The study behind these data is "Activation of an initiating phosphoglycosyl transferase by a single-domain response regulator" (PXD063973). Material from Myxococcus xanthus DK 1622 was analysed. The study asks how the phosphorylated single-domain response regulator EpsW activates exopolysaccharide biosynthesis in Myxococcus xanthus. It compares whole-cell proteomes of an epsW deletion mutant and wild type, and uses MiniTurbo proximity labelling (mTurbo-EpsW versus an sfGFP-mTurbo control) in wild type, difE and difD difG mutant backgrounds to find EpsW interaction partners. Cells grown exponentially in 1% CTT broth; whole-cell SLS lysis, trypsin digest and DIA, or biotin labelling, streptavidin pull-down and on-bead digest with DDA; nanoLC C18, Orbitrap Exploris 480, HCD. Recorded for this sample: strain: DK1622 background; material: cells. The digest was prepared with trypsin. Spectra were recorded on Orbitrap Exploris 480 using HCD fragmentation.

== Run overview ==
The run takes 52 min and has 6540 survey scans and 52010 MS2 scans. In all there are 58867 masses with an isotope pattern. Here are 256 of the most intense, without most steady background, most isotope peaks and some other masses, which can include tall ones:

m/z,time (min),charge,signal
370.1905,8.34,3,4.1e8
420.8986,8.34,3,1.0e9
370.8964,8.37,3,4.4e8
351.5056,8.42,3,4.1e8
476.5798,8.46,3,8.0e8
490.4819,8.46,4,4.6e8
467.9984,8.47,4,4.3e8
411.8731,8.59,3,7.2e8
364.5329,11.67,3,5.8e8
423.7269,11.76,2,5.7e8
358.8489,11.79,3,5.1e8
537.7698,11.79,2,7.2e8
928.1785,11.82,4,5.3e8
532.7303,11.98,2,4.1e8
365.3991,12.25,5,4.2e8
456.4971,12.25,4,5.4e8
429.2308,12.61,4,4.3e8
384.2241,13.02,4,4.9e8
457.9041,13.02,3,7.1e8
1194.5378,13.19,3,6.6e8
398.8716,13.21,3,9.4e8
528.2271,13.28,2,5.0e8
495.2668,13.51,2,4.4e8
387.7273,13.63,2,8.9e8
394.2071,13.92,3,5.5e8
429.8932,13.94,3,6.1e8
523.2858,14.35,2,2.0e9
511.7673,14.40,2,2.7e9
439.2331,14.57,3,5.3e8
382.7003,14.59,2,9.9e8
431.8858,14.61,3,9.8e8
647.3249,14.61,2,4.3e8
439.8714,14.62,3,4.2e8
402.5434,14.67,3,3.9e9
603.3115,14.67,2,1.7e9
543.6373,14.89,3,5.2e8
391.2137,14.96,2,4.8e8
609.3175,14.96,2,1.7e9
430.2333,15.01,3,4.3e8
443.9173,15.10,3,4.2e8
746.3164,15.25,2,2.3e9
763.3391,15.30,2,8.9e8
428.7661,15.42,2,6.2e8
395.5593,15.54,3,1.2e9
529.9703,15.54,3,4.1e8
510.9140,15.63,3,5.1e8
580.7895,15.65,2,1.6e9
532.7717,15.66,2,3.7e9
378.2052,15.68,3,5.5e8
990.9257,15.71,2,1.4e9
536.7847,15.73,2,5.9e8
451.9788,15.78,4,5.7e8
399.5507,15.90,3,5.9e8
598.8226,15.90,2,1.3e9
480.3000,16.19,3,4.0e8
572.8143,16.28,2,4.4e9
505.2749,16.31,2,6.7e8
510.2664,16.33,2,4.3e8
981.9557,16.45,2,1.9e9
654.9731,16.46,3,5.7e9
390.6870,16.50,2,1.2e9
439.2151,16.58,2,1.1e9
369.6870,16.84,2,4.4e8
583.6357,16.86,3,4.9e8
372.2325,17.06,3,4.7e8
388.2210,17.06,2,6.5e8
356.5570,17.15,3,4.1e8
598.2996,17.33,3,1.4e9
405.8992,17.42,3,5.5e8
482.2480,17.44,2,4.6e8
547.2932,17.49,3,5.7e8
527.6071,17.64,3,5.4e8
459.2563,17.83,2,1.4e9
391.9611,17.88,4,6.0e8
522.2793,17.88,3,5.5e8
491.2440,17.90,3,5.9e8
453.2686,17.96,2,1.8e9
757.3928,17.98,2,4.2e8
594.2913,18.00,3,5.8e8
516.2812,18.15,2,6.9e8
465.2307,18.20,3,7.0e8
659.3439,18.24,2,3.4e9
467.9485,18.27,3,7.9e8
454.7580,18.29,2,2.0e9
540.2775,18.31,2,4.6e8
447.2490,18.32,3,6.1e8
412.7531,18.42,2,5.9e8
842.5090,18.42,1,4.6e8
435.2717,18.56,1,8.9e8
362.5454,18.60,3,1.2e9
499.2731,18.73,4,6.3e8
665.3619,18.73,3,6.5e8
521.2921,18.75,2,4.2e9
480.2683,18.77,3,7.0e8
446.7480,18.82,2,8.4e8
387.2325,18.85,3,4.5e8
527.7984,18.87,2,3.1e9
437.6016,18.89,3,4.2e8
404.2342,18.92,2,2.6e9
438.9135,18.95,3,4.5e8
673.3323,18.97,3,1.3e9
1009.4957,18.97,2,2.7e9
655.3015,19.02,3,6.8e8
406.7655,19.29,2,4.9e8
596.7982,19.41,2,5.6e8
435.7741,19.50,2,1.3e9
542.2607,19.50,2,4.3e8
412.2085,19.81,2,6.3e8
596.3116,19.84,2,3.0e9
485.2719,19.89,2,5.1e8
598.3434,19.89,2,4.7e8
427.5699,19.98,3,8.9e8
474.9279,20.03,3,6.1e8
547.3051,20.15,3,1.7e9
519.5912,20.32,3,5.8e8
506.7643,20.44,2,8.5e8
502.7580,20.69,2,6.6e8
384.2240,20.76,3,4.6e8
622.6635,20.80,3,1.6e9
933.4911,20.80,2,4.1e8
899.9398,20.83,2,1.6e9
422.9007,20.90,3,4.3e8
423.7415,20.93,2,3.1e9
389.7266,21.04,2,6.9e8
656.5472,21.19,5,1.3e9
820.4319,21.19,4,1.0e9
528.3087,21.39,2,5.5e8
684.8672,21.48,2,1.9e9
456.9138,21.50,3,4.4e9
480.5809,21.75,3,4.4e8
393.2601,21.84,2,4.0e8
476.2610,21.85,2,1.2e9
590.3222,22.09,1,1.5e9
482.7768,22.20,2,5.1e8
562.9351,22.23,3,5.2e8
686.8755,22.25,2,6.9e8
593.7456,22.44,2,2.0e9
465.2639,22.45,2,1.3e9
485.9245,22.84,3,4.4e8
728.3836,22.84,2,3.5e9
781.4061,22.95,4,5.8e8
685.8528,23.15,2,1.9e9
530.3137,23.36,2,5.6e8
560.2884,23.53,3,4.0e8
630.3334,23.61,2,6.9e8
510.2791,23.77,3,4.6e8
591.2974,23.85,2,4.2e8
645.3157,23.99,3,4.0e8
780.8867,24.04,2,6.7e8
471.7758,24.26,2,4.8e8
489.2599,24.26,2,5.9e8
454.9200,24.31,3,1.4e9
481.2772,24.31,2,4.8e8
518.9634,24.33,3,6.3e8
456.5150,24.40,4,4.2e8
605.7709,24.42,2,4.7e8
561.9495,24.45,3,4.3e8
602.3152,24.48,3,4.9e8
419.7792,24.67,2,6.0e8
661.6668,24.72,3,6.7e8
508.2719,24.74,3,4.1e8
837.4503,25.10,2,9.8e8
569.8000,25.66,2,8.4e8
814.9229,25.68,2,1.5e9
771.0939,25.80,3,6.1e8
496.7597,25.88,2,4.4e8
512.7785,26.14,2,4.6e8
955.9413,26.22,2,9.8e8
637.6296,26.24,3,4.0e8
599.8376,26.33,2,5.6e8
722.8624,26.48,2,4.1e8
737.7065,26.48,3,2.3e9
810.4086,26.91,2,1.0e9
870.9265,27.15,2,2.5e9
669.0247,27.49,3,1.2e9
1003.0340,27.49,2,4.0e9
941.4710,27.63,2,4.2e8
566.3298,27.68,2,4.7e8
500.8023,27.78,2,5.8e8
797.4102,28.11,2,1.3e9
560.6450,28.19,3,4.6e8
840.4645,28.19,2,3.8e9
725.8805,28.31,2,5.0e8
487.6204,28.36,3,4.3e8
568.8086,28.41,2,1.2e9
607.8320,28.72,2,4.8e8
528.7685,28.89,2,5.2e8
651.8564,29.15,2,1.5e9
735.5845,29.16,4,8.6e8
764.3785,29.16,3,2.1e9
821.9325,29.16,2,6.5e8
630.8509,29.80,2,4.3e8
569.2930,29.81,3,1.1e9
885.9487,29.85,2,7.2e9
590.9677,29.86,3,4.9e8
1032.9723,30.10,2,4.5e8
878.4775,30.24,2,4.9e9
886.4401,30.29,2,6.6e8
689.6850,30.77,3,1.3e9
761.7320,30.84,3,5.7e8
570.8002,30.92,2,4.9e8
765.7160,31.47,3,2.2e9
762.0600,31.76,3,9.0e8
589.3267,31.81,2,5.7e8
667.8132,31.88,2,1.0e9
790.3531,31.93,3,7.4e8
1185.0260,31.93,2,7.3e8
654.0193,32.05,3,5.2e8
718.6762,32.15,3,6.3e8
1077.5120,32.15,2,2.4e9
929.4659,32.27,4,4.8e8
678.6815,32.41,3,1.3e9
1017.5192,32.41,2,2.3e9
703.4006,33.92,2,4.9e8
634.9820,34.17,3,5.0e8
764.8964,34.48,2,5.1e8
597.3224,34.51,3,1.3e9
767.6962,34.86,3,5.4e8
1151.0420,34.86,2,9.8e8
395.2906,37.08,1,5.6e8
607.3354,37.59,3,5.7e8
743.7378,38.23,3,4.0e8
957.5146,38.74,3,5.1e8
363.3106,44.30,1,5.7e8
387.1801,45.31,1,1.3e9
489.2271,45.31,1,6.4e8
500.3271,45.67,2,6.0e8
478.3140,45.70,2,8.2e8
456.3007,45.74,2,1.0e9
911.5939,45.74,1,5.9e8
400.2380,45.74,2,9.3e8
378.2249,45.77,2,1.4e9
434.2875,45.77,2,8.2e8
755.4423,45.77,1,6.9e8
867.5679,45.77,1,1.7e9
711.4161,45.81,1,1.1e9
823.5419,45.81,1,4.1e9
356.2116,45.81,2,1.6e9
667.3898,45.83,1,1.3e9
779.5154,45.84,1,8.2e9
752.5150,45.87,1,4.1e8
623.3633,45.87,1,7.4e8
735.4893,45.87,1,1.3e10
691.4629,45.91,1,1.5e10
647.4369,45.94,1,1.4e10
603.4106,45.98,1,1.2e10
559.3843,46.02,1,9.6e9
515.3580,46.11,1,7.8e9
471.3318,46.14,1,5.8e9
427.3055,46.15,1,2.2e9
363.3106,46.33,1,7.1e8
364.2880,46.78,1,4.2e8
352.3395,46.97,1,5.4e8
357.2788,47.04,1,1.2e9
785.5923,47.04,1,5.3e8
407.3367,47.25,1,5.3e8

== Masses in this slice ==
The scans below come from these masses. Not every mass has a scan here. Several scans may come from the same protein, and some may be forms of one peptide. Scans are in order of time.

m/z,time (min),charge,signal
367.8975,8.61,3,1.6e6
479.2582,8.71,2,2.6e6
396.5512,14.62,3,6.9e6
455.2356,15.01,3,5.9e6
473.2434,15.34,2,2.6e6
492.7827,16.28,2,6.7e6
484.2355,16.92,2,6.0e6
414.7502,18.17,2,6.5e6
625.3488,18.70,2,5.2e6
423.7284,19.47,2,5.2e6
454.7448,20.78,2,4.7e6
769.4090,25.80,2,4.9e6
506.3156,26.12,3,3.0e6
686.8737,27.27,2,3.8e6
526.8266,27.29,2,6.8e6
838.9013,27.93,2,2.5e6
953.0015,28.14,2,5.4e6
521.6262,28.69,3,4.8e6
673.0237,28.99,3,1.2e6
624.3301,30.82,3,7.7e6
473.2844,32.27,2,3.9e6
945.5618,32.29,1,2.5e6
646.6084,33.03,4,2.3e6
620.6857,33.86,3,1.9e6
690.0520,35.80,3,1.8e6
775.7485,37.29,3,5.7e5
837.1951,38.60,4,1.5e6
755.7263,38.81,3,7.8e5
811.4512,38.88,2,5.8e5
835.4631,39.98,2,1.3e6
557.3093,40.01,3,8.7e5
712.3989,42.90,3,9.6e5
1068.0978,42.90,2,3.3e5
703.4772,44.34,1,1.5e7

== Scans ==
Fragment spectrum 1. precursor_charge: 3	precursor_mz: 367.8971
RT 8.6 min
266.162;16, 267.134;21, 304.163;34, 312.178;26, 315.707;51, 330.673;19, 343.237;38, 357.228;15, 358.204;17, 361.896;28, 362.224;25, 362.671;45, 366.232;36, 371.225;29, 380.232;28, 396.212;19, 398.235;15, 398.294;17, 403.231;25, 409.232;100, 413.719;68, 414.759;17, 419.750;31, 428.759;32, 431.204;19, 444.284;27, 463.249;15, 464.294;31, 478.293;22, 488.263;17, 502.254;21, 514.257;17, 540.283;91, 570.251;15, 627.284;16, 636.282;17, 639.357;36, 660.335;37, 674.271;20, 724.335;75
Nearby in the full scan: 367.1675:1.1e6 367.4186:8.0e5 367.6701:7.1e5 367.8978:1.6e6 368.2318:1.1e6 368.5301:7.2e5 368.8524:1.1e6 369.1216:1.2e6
Matched peaks:
y3: 343.237
precursor-18^3: 361.896
precursor-17^3: 362.224
b6-18^2: 371.225
b6^2: 380.232
b3: 398.294
b7-18^2: 419.750
b7^2: 428.759
y4: 444.284
b8^2: 478.293
Candidate: LRKPYTPVK (95%)

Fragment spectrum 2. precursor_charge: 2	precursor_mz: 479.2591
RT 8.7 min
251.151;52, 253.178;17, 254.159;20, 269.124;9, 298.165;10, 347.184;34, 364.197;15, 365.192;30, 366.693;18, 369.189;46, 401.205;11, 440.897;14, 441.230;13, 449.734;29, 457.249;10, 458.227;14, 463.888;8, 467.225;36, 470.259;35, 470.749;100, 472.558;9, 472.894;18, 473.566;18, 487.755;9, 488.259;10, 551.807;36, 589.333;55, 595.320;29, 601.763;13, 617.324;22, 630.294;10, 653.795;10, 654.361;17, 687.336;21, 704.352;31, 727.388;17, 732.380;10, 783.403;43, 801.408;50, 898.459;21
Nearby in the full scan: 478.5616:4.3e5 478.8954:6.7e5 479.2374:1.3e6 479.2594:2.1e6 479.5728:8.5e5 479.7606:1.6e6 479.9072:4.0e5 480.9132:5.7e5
Matched peaks:
b2: 254.159
b3: 369.189
y7^2: 401.205
y4-18: 458.227
precursor-18^2: 470.259
precursor-17^2: 470.749
y5: 589.333
b6: 654.361
y6-17: 687.336
y6: 704.352
b7: 783.403
y7: 801.408
Candidate: RPDLTAER (98%)

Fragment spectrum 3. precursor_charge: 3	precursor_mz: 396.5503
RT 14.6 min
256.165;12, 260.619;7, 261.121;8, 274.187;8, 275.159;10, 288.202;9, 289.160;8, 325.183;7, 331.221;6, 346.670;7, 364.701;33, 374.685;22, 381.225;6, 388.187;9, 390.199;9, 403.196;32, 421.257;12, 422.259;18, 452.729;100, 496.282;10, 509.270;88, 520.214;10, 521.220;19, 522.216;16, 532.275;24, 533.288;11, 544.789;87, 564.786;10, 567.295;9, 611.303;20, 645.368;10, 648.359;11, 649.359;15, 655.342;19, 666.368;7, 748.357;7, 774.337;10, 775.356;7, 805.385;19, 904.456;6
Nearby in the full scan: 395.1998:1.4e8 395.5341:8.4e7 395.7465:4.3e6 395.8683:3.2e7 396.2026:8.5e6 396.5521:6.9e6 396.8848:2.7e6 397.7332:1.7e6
Matched peaks:
y2: 331.221
y7^2: 452.729
y8^2: 509.270
y9^2: 544.789
y6-17: 774.337
y7: 904.456
Candidate: VAILSEDERR (90%)

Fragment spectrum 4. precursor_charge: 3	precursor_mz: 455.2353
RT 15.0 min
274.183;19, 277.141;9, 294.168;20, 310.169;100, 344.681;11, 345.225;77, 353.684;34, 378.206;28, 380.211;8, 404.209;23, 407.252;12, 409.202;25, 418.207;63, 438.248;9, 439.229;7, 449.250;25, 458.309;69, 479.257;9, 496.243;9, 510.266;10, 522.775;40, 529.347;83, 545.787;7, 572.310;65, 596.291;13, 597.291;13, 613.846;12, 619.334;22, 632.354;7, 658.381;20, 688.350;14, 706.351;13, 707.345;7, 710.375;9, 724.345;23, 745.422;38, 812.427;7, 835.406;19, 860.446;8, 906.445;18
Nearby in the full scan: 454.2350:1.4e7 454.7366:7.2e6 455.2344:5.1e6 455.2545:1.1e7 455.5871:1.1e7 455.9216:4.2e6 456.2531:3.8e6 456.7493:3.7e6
Matched peaks:
y8^2: 479.257
y9^2: 522.775
y10^2: 572.310
Candidate: GYVSRPDLTAER (90%)
Likely co-fragmented peptide: HRLPDSEALAVR (3+), giving b2 294.168, y3 345.225, b3 407.252, y4 458.309, y5 529.347, b5 619.334, y7 745.422, b7 835.406, y8 860.446, b8 906.445

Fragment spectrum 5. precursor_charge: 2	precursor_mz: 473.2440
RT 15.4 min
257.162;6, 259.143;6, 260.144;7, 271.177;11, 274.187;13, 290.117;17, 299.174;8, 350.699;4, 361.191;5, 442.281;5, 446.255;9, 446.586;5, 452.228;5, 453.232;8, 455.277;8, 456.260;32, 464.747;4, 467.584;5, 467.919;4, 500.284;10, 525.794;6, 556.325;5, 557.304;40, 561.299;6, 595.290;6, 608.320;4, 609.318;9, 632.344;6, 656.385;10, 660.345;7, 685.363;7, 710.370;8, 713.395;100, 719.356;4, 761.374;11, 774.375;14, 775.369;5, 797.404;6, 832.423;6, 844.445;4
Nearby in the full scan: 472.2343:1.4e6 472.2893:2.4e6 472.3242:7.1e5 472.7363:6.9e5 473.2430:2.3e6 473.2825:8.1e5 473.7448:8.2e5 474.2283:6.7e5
Matched peaks:
y2-17: 257.162
y2: 274.187
b3: 290.117
y4: 500.284
y5: 557.304
y7: 713.395
y8: 844.445
Candidate: TMGVGPEVR (99%)

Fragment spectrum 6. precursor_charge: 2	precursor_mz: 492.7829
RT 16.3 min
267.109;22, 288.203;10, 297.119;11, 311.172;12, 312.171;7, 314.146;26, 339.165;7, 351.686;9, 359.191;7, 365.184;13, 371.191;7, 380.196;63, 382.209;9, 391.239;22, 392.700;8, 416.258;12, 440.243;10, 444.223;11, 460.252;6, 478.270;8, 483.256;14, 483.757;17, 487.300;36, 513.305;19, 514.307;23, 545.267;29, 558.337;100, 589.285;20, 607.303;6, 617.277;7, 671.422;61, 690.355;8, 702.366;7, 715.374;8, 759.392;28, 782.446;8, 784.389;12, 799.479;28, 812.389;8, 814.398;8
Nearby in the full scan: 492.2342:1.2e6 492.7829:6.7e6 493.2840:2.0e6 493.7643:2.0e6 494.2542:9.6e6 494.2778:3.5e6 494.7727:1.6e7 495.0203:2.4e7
Matched peaks:
y2: 288.203
b3-17: 297.119
b3: 314.146
y3: 416.258
y4: 487.300
y5: 558.337
y6: 671.422
y7-17: 782.446
y7: 799.479
Candidate: ANQLAAQLR (99%)

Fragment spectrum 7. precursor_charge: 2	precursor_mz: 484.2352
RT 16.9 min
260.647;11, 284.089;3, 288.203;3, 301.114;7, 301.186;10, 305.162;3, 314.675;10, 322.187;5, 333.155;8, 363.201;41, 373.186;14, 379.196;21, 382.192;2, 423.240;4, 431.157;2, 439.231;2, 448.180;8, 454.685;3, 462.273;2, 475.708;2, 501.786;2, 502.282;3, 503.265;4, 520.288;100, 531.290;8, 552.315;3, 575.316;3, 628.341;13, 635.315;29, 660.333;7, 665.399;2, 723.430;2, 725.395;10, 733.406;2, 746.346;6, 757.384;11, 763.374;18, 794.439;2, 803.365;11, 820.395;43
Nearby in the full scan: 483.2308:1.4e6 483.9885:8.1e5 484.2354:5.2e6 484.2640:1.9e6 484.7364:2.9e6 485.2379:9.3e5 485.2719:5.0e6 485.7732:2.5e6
Matched peaks:
y4^2: 260.647
int(GQD): 301.114
a3: 305.162
y2: 322.187
b3: 333.155
y6-18^2: 373.186
y6^2: 382.192
y3: 423.240
b4-17: 431.157
b4: 448.180
y4-18: 502.282
y4-17: 503.265
y4: 520.288
y5: 635.315
y6-17: 746.346
y6: 763.374
y7-17: 803.365
y7: 820.395
Candidate: FGQDPTFR (99%)

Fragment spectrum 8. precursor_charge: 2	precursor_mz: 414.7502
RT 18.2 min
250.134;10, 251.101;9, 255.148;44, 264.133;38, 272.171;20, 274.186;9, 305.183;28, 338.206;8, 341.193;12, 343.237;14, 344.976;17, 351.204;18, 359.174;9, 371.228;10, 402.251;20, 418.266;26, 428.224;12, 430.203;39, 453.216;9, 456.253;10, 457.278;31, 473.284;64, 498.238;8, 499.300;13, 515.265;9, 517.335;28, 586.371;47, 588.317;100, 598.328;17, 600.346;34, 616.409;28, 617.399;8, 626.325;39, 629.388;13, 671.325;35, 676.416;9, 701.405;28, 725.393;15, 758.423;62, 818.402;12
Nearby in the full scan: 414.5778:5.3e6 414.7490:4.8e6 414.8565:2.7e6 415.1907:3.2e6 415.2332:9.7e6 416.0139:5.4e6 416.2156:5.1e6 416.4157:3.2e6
Matched peaks:
y2: 274.186
b3-18: 338.206
y3: 402.251
y4-17: 456.253
y4: 473.284
y5: 586.371
Candidate: ELLAQVR (80%)
Likely co-fragmented peptide: GRDTPVVVLSAK (3+), giving y3 305.183, y4 418.266, b4 430.203, y5 517.335, b6 626.325, b7 725.393

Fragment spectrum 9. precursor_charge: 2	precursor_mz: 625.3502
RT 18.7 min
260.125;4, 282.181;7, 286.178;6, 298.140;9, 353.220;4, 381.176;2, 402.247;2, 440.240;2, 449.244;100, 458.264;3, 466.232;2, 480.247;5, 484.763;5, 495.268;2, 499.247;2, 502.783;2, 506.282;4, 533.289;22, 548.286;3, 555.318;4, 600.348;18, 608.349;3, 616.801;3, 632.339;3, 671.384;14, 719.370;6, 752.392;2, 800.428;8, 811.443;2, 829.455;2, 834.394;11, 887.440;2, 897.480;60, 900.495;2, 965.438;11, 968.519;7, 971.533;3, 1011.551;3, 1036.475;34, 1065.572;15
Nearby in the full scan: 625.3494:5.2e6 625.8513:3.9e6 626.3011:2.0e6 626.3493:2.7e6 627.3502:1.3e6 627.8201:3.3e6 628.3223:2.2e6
Matched peaks:
b3: 282.181
int(APE): 298.140
b4: 353.220
y3: 402.247
y8-18^2: 440.240
y8^2: 449.244
int(PAPEA): 466.232
y9^2: 484.763
y10^2: 533.289
y5: 600.348
b7-18: 632.339
y6: 671.384
y7: 800.428
y8: 897.480
y9: 968.519
y10: 1065.572
Candidate: ALPAPEAPTVQR (99%)
Likely co-fragmented peptide: TIAMDSTEGLGR (2+), giving b3 286.178, y7 719.370, y8 834.394, y9 965.438, y10 1036.475

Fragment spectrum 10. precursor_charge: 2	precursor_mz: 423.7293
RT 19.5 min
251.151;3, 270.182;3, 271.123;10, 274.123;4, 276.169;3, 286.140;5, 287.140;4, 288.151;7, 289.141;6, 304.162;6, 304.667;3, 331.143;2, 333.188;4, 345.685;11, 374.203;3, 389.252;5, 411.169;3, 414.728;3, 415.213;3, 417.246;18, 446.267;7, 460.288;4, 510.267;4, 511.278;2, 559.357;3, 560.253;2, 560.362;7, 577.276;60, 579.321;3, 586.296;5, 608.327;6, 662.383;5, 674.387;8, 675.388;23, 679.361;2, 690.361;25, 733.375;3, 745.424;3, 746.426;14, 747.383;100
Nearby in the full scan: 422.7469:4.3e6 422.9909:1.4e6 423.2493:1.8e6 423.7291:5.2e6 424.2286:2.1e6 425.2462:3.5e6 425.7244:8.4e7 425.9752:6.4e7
Matched peaks:
b3: 270.182
int(LC(+57.02)): 274.123
y4^2: 289.141
y2: 304.162
int(GLC(+57.02)): 331.143
y5^2: 345.685
precursor-18^2: 414.728
precursor-17^2: 415.213
y3: 417.246
y4-17: 560.253
y4: 577.276
y5: 690.361
y6: 747.383
Candidate: VGLC(+57.02)LER (99%)

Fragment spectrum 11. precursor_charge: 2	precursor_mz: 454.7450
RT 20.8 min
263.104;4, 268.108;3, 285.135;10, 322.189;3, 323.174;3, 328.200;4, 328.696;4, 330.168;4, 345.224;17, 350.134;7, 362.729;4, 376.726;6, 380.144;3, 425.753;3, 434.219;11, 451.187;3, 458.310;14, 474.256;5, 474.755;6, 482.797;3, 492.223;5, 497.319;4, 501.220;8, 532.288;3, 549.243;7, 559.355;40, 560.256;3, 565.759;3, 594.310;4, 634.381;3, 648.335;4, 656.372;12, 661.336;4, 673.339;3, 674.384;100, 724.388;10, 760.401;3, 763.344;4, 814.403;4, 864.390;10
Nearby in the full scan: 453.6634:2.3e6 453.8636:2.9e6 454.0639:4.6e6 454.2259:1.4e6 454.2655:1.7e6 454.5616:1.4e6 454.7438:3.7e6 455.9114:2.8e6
Matched peaks:
int(FD): 263.104
y3-17: 328.200
int(DTL): 330.168
y3: 345.224
b3: 350.134
b4: 451.187
y4: 458.310
y5: 559.355
y6-18: 656.372
y6: 674.384
Candidate: SFDTLVAR (80%)

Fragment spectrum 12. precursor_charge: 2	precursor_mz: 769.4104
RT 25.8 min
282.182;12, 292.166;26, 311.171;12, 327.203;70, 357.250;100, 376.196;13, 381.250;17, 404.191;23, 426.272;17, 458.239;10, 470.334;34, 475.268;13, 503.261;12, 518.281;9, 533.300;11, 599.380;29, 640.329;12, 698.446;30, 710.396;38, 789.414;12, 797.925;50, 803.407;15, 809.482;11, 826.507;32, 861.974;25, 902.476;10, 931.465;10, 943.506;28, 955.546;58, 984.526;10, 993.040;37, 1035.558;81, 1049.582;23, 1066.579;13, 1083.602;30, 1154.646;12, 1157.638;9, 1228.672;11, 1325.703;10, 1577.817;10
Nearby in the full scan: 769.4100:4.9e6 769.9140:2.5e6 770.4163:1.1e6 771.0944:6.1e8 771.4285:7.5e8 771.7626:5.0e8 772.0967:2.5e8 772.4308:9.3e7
Matched peaks:
a5: 376.196
b5: 404.191
a6: 475.268
b6: 503.261
y10^2: 518.281
y7: 710.396
y10: 1035.558
Candidate: AGGAFVPIDPAAPAQR (60%)

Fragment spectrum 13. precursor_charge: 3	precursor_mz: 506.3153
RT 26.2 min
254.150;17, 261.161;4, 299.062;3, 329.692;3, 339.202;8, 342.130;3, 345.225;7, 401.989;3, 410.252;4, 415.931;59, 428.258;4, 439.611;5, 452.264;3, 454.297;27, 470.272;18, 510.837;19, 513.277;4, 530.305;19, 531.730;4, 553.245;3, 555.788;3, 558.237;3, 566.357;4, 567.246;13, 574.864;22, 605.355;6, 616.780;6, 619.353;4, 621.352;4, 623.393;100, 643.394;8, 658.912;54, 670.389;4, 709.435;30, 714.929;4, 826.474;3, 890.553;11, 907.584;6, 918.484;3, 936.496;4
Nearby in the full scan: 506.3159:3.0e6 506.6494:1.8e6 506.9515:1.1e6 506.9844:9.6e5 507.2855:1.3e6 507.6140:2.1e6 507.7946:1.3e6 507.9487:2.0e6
Matched peaks:
b3-18: 254.150
int(PQI): 339.202
y3: 345.225
y11^3: 415.931
y12^3: 439.611
y8^2: 454.297
y9^2: 510.837
y10-17^2: 566.357
y10^2: 574.864
y11^2: 623.393
y12^2: 658.912
y13^2: 709.435
y8-17: 890.553
y8: 907.584
Candidate: VTAPQIPVLRPVAR (99%)

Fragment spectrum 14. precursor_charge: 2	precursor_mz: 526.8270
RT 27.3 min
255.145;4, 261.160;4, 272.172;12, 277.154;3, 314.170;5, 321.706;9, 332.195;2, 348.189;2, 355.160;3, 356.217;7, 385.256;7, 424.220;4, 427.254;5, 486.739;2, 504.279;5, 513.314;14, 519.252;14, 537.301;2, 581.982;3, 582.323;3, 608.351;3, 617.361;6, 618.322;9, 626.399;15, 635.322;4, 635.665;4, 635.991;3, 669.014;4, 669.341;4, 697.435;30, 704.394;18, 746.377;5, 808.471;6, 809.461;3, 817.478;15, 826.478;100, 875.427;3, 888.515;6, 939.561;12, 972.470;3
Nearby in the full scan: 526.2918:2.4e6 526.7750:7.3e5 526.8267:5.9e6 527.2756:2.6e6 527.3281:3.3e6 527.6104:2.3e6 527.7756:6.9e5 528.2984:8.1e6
Matched peaks:
y2-17: 255.145
y2: 272.172
int(IEA): 314.170
b3: 356.217
y3: 385.256
b4: 427.254
y4: 513.314
y5: 626.399
y6: 697.435
y7-18: 808.471
y7: 826.478
y8: 939.561
Candidate: IIEALQLPR (99%)
Likely co-fragmented peptide: FLYLAPEQVSQER (3+), giving b2 261.160, b3 424.220, y4 519.252, y5 618.322, y6 746.377, y7 875.427, y8 972.470

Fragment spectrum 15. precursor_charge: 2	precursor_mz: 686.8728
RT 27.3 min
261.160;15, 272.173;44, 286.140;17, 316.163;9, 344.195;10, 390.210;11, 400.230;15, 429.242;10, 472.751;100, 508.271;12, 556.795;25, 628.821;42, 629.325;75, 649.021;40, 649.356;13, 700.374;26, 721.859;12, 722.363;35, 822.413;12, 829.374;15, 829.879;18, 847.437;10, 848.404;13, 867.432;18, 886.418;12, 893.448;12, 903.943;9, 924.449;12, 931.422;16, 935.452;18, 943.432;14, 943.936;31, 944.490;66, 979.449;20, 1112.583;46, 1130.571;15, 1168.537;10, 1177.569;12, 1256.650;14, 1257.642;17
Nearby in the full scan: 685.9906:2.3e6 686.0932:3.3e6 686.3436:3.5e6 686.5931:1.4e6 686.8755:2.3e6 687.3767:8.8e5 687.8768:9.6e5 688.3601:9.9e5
Matched peaks:
b2: 261.160
int(APF): 316.163
y4: 400.230
b4: 429.242
y9^2: 472.751
y10^2: 508.271
y11^2: 556.795
y7: 700.374
y8: 847.437
y9: 944.490
y11: 1112.583
Candidate: FIPAPFATQPGAR (99%)

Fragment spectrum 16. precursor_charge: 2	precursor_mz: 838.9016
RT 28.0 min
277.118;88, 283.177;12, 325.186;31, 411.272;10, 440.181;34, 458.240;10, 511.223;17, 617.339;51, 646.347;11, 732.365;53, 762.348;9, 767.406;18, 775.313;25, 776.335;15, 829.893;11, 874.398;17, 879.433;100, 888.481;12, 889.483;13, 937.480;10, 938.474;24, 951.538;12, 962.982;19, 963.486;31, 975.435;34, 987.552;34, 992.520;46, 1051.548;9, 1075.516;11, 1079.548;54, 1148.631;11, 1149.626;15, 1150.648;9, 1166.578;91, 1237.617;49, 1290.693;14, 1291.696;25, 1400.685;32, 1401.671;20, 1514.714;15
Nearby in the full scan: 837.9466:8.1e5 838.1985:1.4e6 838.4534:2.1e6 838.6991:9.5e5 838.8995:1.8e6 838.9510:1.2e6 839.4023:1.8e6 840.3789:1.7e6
Matched peaks:
b2: 277.118
b3: 440.181
b4: 511.223
y6: 617.339
y7: 732.365
precursor-18^2: 829.893
y8: 879.433
y9: 992.520
y10: 1079.548
y11: 1166.578
y12: 1237.617
y13: 1400.685
Candidate: FEYASSLFDGGTVQR (99%)
Likely co-fragmented peptide: EGLFKAEIVPVQIPGKKPEDVVTVSDDEGPR (4+), giving y4 458.240, b8 888.481, y9 975.435, b9 987.552

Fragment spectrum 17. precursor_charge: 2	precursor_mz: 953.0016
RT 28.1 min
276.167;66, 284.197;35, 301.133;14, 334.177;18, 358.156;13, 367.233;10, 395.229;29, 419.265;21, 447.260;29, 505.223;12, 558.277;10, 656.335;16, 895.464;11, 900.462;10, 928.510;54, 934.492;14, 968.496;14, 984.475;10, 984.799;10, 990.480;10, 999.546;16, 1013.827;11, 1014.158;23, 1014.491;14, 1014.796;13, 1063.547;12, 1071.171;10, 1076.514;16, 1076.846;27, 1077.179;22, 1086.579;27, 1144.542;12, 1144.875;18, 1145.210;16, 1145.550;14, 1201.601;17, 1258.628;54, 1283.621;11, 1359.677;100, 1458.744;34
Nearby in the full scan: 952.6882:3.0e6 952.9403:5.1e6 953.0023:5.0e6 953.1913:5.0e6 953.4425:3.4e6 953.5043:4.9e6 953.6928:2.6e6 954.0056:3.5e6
Matched peaks:
b3: 284.197
int(VAY): 334.177
a4: 419.265
b4: 447.260
y8: 928.510
y9: 999.546
y10: 1086.579
y11: 1201.601
y12: 1258.628
y13: 1359.677
y14: 1458.744
Candidate: LVAYVTGDSAPLEAETLR (90%)

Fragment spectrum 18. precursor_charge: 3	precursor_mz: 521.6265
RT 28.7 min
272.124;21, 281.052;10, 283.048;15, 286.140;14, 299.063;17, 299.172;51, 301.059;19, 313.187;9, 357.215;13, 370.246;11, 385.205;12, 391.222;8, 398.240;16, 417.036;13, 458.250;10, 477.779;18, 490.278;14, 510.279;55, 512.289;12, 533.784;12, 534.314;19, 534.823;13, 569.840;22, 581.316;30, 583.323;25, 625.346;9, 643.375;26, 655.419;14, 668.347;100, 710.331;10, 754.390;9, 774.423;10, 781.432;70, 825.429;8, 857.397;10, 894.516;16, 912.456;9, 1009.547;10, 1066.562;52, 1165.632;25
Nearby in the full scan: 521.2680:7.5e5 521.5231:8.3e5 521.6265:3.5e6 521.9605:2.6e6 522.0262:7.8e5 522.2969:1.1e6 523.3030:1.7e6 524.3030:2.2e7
Matched peaks:
int(VGD): 272.124
int(GDI): 286.140
b3: 299.172
int(NVV): 313.187
a4: 370.246
y7^2: 391.222
b4: 398.240
y4: 510.279
y10^2: 533.784
y5: 581.316
y11^2: 583.323
y6: 668.347
y7: 781.432
y8: 894.516
y9: 1009.547
y10: 1066.562
y11: 1165.632
Candidate: AINVVGDILSAPHTR (99%)

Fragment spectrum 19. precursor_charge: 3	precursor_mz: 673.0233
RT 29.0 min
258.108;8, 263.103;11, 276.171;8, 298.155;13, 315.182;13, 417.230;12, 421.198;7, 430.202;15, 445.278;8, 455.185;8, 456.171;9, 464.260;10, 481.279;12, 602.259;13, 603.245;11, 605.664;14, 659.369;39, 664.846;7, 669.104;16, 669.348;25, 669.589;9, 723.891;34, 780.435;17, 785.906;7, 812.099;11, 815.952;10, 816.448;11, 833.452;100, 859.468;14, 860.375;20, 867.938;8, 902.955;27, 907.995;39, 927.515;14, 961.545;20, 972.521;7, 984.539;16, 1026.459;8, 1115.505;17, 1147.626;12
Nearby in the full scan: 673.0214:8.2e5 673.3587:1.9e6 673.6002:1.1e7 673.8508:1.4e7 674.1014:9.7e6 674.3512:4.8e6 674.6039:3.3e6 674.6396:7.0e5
Matched peaks:
y15^2: 785.906
y17^2: 902.955
Candidate: LVAYAMGRDDAPLDVAALR (60%); VLDSEQLLGWLDRYPGR (5%)

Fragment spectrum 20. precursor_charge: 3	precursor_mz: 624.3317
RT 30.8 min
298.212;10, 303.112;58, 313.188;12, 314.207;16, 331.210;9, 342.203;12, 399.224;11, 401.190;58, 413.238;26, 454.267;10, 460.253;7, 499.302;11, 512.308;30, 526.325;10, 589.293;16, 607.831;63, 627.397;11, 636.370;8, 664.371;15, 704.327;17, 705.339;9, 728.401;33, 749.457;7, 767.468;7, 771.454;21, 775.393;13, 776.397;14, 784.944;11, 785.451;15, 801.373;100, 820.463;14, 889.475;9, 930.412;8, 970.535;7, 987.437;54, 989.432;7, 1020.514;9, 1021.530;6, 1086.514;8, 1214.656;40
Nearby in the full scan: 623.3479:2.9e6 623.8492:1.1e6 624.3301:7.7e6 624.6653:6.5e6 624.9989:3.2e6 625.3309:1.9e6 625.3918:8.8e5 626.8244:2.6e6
Matched peaks:
b3: 303.112
int(AALG): 313.188
y5: 499.302
y11^2: 607.831
y6: 627.397
y12^2: 664.371
y14^2: 728.401
y15^2: 784.944
y15^2 iso1: 785.451
y16^2: 820.463
y9: 970.535
y11: 1214.656
Candidate: C(+57.02)AALGALPFDLDKGPVAR (90%)
Likely co-fragmented peptide: TLVISLSAVGEPDEEGVR (3+), giving b3 314.207, y3 331.210, y4 460.253, y5 589.293, y6 704.327, y7 801.373, y8 930.412, y9 987.437, y10 1086.514

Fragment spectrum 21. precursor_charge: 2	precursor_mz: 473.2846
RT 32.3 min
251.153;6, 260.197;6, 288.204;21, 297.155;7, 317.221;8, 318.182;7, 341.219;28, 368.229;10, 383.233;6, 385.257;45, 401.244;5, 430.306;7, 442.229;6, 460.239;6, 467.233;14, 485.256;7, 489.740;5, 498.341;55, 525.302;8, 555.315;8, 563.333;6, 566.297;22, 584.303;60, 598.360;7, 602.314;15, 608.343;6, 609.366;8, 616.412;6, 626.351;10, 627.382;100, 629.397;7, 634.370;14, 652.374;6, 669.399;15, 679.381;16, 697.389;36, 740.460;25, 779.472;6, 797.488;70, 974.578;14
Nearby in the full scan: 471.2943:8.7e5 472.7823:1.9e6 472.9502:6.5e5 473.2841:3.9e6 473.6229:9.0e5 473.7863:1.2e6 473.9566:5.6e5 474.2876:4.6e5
Matched peaks:
y2: 288.204
b3: 318.182
y3-17: 368.229
y3: 385.257
y4: 498.341
y5: 627.382
y7-18: 779.472
y7: 797.488
Candidate: FGIELPLR as its M+1 isotope (99%)

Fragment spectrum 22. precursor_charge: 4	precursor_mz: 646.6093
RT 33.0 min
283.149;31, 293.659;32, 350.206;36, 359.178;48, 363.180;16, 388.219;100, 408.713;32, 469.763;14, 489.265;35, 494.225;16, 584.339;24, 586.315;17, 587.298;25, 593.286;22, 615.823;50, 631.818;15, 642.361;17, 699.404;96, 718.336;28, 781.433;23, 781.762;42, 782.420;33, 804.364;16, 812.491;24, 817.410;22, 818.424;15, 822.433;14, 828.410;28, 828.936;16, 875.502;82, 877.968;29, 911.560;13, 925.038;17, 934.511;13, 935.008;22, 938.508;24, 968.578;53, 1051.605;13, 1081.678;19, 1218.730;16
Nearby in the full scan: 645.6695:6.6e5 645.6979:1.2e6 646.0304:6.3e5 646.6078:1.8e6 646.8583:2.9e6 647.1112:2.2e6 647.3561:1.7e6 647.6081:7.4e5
Matched peaks:
b5-18^2: 293.659
y7^2: 350.206
b6-18^2: 359.178
int(PQH): 363.180
y4: 388.219
b7-18^2: 408.713
y5: 489.265
y6-18: 584.339
b5-18: 586.315
b5-17: 587.298
int(PQHMV): 593.286
precursor-17^4: 642.361
y7: 699.404
b6-17: 718.336
y22^3: 781.433
y22^3 iso1: 781.762
y8: 812.491
b7-17: 817.410
b15-17^2: 828.410
y17^2: 875.502
b16-17^2: 877.968
y9: 911.560
y18^2: 925.038
b17-17^2: 934.511
b17-17^2 iso1: 935.008
y10: 968.578
y11: 1081.678
y12: 1218.730
Candidate: QLPQHMVPSTFVHLGVLPLTPSGK (90%)

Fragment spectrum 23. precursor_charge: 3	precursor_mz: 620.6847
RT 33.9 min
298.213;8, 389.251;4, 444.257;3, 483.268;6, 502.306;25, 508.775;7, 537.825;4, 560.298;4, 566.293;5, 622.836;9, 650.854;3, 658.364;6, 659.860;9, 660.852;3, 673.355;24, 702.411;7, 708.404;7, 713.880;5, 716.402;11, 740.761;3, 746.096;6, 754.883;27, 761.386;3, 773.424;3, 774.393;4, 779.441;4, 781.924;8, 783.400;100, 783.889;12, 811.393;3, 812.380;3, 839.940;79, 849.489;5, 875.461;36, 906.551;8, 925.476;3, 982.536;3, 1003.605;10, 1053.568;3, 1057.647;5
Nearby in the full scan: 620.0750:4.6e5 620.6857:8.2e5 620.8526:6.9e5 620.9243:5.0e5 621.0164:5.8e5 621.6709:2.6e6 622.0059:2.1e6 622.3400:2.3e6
Matched peaks:
b3: 298.213
y9^2: 502.306
y10^2: 537.825
y12-18^2: 650.854
y12^2: 659.860
y13^2: 716.402
y14^2: 781.924
y8: 906.551
y9: 1003.605
Candidate: LAIMLEDAPPHLLLASR (90%)

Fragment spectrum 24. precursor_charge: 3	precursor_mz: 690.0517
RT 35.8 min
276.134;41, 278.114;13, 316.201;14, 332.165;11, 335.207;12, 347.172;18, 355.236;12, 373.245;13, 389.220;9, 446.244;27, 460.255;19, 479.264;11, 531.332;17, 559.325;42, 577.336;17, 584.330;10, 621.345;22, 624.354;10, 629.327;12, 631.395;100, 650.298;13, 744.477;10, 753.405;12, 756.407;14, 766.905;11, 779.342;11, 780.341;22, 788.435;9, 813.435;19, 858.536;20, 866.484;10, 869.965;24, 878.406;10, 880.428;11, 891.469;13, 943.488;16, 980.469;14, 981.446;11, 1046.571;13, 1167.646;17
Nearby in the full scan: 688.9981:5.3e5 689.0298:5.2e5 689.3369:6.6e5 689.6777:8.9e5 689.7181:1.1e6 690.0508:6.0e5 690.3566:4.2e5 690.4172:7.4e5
Matched peaks:
y5^2: 316.201
b9-18^2: 479.264
b5: 621.345
y5: 631.395
y6: 744.477
y7: 858.536
b10: 1046.571
Candidate: LEQHLPGLSAYNIPFVLR as its M+1 isotope (90%)

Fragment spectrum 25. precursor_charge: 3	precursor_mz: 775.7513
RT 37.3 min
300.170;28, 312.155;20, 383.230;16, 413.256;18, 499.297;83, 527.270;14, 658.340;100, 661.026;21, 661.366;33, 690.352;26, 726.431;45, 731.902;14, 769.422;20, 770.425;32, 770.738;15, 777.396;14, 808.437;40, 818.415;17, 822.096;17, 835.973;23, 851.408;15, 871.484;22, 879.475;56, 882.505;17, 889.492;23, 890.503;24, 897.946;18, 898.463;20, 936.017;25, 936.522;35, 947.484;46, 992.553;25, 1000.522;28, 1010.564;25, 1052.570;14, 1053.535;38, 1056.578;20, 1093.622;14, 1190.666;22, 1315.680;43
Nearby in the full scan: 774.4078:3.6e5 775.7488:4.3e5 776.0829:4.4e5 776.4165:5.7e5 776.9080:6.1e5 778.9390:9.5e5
Matched peaks:
b2: 300.170
b3: 413.256
y5: 499.297
y13^2: 658.340
y7: 726.431
b6: 769.422
b7: 882.505
y8: 889.492
y8 iso1: 890.503
b8-18: 992.553
y9-17: 1000.522
b8: 1010.564
y13: 1315.680
Candidate: LWLIDQLQPGGSQYNLPGAVR (90%)

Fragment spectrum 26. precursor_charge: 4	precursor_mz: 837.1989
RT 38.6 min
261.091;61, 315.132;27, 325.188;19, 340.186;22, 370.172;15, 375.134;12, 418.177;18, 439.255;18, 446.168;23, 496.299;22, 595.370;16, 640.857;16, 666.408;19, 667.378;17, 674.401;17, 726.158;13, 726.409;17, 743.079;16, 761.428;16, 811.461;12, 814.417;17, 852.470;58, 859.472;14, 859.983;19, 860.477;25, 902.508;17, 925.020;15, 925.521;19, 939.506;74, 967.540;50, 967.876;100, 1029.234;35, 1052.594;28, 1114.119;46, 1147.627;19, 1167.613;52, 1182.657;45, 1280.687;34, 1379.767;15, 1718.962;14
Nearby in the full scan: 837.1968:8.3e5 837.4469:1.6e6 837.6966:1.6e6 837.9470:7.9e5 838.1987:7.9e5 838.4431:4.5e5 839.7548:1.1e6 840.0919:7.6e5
Matched peaks:
b2: 261.091
int(EGGA): 315.132
y6-17^2: 325.188
int(PIE): 340.186
b4: 375.134
a5: 418.177
int(VPIE): 439.255
b5: 446.168
y4: 496.299
y5: 595.370
y12^2: 640.857
y6: 666.408
int(PVQVIH): 674.401
y21^3: 743.079
y15^2: 811.461
b16^2: 814.417
y8: 852.470
y24^3: 859.472
y16^2: 859.983
y16^2 iso1: 860.477
y9: 939.506
y27^3: 967.540
y27^3 iso1: 967.876
y30^3: 1029.234
y10: 1052.594
y21^2: 1114.119
y11: 1167.613
y22^2: 1182.657
y12: 1280.687
y13: 1379.767
y16: 1718.962
Candidate: MEGGAPVQVIHPPSQVPIEVLDLSGEAVAHLR (99%)

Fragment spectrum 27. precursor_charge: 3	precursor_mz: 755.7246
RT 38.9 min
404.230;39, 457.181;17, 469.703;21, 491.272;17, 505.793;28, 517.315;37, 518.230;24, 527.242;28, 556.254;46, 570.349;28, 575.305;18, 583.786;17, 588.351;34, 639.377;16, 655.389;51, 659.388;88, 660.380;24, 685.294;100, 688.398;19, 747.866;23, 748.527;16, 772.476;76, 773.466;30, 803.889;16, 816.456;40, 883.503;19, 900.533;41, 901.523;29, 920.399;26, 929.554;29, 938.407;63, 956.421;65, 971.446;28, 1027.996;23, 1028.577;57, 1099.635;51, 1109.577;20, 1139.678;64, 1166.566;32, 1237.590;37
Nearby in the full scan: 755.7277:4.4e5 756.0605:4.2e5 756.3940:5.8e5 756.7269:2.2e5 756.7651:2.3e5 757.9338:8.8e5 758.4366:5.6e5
Matched peaks:
y3: 404.230
b4: 457.181
b9-18^2: 469.703
y4: 517.315
b10-18^2: 518.230
b10^2: 527.242
b5: 556.254
b11^2: 583.786
y5: 588.351
y12^2: 655.389
y6: 659.388
b6: 685.294
y7: 772.476
b15^2: 803.889
y8-17: 883.503
y8: 900.533
b9-18: 938.407
b9: 956.421
y9: 1028.577
y10: 1099.635
b11: 1166.566
b12: 1237.590
Candidate: DGHFVEPSSPLAQQLAALWAK (99%)
Likely co-fragmented peptide: PEVLLSTATSQPLLQLEGLTR (3+), giving b6 639.377, y6 688.398, y7 816.456, y10 1139.678

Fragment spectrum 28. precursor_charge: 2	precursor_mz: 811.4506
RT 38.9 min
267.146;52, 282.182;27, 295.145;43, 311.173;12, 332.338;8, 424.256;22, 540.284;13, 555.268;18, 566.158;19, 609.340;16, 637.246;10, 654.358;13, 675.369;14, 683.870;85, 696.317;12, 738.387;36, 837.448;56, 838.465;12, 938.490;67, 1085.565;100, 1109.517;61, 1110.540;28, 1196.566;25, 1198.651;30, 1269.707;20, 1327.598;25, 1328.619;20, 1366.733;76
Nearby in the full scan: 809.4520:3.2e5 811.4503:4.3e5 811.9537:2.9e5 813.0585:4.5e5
Matched peaks:
int(ALP): 282.182
b5: 424.256
y5: 609.340
y12-17^2: 675.369
y12^2: 683.870
y6: 738.387
y7: 837.448
y8: 938.490
y9: 1085.565
y10: 1198.651
y11: 1269.707
y12: 1366.733
Candidate: AALPALFTVEYSLAR (99%)

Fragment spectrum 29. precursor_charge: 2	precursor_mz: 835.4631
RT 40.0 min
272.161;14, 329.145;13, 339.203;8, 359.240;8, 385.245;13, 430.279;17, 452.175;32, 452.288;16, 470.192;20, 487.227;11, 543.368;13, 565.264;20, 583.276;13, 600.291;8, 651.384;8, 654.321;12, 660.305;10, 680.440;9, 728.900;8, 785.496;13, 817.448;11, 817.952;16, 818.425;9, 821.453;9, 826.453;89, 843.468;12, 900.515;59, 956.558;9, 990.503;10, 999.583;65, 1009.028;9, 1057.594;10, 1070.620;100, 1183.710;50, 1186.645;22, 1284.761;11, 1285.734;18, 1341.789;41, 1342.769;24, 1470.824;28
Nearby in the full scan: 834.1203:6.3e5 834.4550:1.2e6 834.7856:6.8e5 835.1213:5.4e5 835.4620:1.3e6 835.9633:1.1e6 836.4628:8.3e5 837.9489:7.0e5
Matched peaks:
int(GTL): 272.161
b3: 329.145
y3: 359.240
int(TLAV): 385.245
y4: 430.279
b5-17: 470.192
y5: 543.368
b6-17: 583.276
b6: 600.291
b7-17: 654.321
y7: 785.496
precursor-18^2: 826.453
y8: 900.515
y9: 999.583
y10: 1070.620
y11: 1183.710
y12: 1284.761
y13: 1341.789
y14: 1470.824
Candidate: QAEGTLAVDELLALAR (99%)

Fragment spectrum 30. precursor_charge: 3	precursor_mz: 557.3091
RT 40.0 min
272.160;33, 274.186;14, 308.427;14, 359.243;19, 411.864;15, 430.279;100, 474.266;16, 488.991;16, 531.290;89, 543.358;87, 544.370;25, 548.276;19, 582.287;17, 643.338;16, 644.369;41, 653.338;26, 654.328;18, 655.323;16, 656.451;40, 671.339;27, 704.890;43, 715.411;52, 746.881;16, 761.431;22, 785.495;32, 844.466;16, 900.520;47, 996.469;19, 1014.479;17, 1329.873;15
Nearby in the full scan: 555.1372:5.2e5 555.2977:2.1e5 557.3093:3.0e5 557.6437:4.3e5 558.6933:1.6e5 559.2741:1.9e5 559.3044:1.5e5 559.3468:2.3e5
The same neutral mass as scan 29, in a different charge state and at about the same time. The peaks in common include scan 29's y3, y4, y5, y7 and y8.
Matched peaks:
int(GTL): 272.160
y3: 359.243
y4: 430.279
y5: 543.358
b6-18: 582.287
y6: 656.451
b7: 671.339
y7: 785.495
y8: 900.520
b10-18: 996.469
b10: 1014.479
Candidate: QAEGTLAVDELLALAR (90%)

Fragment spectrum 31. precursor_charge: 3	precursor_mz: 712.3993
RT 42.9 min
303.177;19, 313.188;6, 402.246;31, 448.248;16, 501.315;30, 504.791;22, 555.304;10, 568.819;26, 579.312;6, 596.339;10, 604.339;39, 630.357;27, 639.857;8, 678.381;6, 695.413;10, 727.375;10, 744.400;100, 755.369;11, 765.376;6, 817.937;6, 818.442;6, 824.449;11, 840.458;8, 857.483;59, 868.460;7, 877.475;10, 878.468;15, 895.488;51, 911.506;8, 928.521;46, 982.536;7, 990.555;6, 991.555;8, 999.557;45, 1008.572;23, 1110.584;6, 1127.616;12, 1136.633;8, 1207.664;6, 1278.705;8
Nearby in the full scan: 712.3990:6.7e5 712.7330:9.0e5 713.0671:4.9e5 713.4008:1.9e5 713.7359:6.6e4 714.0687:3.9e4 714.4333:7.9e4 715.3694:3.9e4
Matched peaks:
y2: 303.177
int(ALQ): 313.188
y3: 402.246
y4: 501.315
y10-18^2: 555.304
b6-17: 579.312
b6: 596.339
y5: 630.357
b7-17: 678.381
b7: 695.413
y6-17: 727.375
y6: 744.400
y15-18^2: 818.442
b8: 824.449
y7-17: 840.458
y7: 857.483
b9-18: 877.475
b9-17: 878.468
b9: 895.488
y8: 928.521
y9-17: 982.536
b10-18: 990.555
b10-17: 991.555
y9: 999.557
b10: 1008.572
y10-17: 1110.584
y10: 1127.616
b11: 1136.633
b12: 1207.664
b13: 1278.705
Candidate: LTGPLNVEALQAALNEVVQR (99%)

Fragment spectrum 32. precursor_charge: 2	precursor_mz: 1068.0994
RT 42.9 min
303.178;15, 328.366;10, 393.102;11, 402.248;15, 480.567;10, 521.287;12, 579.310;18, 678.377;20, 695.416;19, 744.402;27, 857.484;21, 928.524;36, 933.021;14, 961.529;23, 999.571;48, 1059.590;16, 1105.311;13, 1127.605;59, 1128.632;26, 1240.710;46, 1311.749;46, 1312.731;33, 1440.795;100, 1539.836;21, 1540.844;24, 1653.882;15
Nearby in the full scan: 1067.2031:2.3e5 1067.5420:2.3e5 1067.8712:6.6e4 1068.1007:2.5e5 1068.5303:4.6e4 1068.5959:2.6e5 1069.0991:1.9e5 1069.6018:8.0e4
Same neutral mass as scan 31, in a different charge state and at about the same time. The peaks in common include scan 31's b7, y2, y3, y6, y7, y8, y9 and y10.
Matched peaks:
y2: 303.178
y3: 402.248
b6-17: 579.310
b7-17: 678.377
b7: 695.416
y6: 744.402
y7: 857.484
y8: 928.524
y9: 999.571
precursor-17^2: 1059.590
y10: 1127.605
y11: 1240.710
y12: 1311.749
y13: 1440.795
y14: 1539.836
y14 iso1: 1540.844
y15: 1653.882
Candidate: LTGPLNVEALQAALNEVVQR (99%)

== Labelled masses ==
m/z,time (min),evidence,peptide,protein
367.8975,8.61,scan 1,LRKPYTPVK,Non-ribosomal peptide synthetase/polyketide synthase (Q1D5W2)
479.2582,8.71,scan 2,RPDLTAER,Non-ribosomal peptide synthetase/polyketide synthase (Q1D5W2)
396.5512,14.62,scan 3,VAILSEDERR,Non-ribosomal peptide synthetase/polyketide synthase (Q1D5W2)
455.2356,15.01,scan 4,GYVSRPDLTAER,Non-ribosomal peptide synthetase/polyketide synthase (Q1D5W2)
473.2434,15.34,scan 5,TMGVGPEVR,Non-ribosomal peptide synthetase/polyketide synthase (Q1D5W2)
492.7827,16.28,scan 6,ANQLAAQLR,Non-ribosomal peptide synthetase/polyketide synthase (Q1D5W2)
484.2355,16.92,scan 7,FGQDPTFR,Non-ribosomal peptide synthetase/polyketide synthase (Q1D5W2)
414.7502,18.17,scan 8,ELLAQVR (uncertain),"Non-ribosomal peptide synthetase/polyketide synthase (Q1D5W2), if the peptide is right"
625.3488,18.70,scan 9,ALPAPEAPTVQR,Non-ribosomal peptide synthetase/polyketide synthase (Q1D5W2)
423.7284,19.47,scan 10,VGLC(+57.02)LER,Non-ribosomal peptide synthetase/polyketide synthase (Q1D5W2)
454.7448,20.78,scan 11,SFDTLVAR (uncertain),"Non-ribosomal peptide synthetase/polyketide synthase (Q1D5W2), if the peptide is right"
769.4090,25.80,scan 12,AGGAFVPIDPAAPAQR (uncertain),"Non-ribosomal peptide synthetase/polyketide synthase (Q1D5W2), if the peptide is right"
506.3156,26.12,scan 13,VTAPQIPVLRPVAR,Non-ribosomal peptide synthetase/polyketide synthase (Q1D5W2)
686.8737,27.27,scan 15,FIPAPFATQPGAR,Non-ribosomal peptide synthetase/polyketide synthase (Q1D5W2)
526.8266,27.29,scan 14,IIEALQLPR,Non-ribosomal peptide synthetase/polyketide synthase (Q1D5W2)
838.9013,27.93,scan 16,FEYASSLFDGGTVQR,Non-ribosomal peptide synthetase/polyketide synthase (Q1D5W2)
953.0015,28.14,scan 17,LVAYVTGDSAPLEAETLR,Non-ribosomal peptide synthetase/polyketide synthase (Q1D5W2)
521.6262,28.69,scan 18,AINVVGDILSAPHTR,Non-ribosomal peptide synthetase/polyketide synthase (Q1D5W2)
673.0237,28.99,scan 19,LVAYAMGRDDAPLDVAALR (uncertain),"Non-ribosomal peptide synthetase/polyketide synthase (Q1D5W2), if the peptide is right"
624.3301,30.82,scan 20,C(+57.02)AALGALPFDLDKGPVAR,Non-ribosomal peptide synthetase/polyketide synthase (Q1D5W2)
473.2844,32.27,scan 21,FGIELPLR as its M+1 isotope,Non-ribosomal peptide synthetase/polyketide synthase (Q1D5W2)
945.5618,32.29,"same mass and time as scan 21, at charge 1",FGIELPLR as its M+1 isotope,Non-ribosomal peptide synthetase/polyketide synthase (Q1D5W2)
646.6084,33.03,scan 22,QLPQHMVPSTFVHLGVLPLTPSGK,Non-ribosomal peptide synthetase/polyketide synthase (Q1D5W2)
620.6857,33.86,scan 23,LAIMLEDAPPHLLLASR,Non-ribosomal peptide synthetase/polyketide synthase (Q1D5W2)
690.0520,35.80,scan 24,LEQHLPGLSAYNIPFVLR as its M+1 isotope,Non-ribosomal peptide synthetase/polyketide synthase (Q1D5W2)
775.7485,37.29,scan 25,LWLIDQLQPGGSQYNLPGAVR,Non-ribosomal peptide synthetase/polyketide synthase (Q1D5W2)
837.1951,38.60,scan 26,MEGGAPVQVIHPPSQVPIEVLDLSGEAVAHLR,Non-ribosomal peptide synthetase/polyketide synthase (Q1D5W2)
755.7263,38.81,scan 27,DGHFVEPSSPLAQQLAALWAK,Non-ribosomal peptide synthetase/polyketide synthase (Q1D5W2)
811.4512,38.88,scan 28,AALPALFTVEYSLAR,Non-ribosomal peptide synthetase/polyketide synthase (Q1D5W2)
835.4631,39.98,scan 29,QAEGTLAVDELLALAR,Non-ribosomal peptide synthetase/polyketide synthase (Q1D5W2)
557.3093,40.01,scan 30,QAEGTLAVDELLALAR,Non-ribosomal peptide synthetase/polyketide synthase (Q1D5W2)
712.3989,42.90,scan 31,LTGPLNVEALQAALNEVVQR,Non-ribosomal peptide synthetase/polyketide synthase (Q1D5W2)
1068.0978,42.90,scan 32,LTGPLNVEALQAALNEVVQR,Non-ribosomal peptide synthetase/polyketide synthase (Q1D5W2)
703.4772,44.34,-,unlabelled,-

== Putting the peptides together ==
- Scans 1, 2, 3, 4, 5, 6, 7, 9, 10, 13, 14, 15, 16, 17, 18, 20, 21, 22, 23, 24, 25, 26, 27, 28, 29, 30, 31 and 32: 26 peptides of Non-ribosomal peptide synthetase/polyketide synthase (MXAN_3779, Q1D5W2). These scans cover residues 5339-5352, 5365-5385, 5904-5920, 6076-6090, 6167-6191, 6320-6340, 6935-6943, 7018-7032, 7464-7481, 8498-8513, 8735-8754, 8802-8819, 9033-9041, 9099-9113, 9136-9145, 9605-9622, 9628-9651, 9656-9667, 9721-9728, 9829-9860, 10069-10076 and 10258-10282 of its 14274 residues. Scans 8, 11, 12 and 19 may belong here too.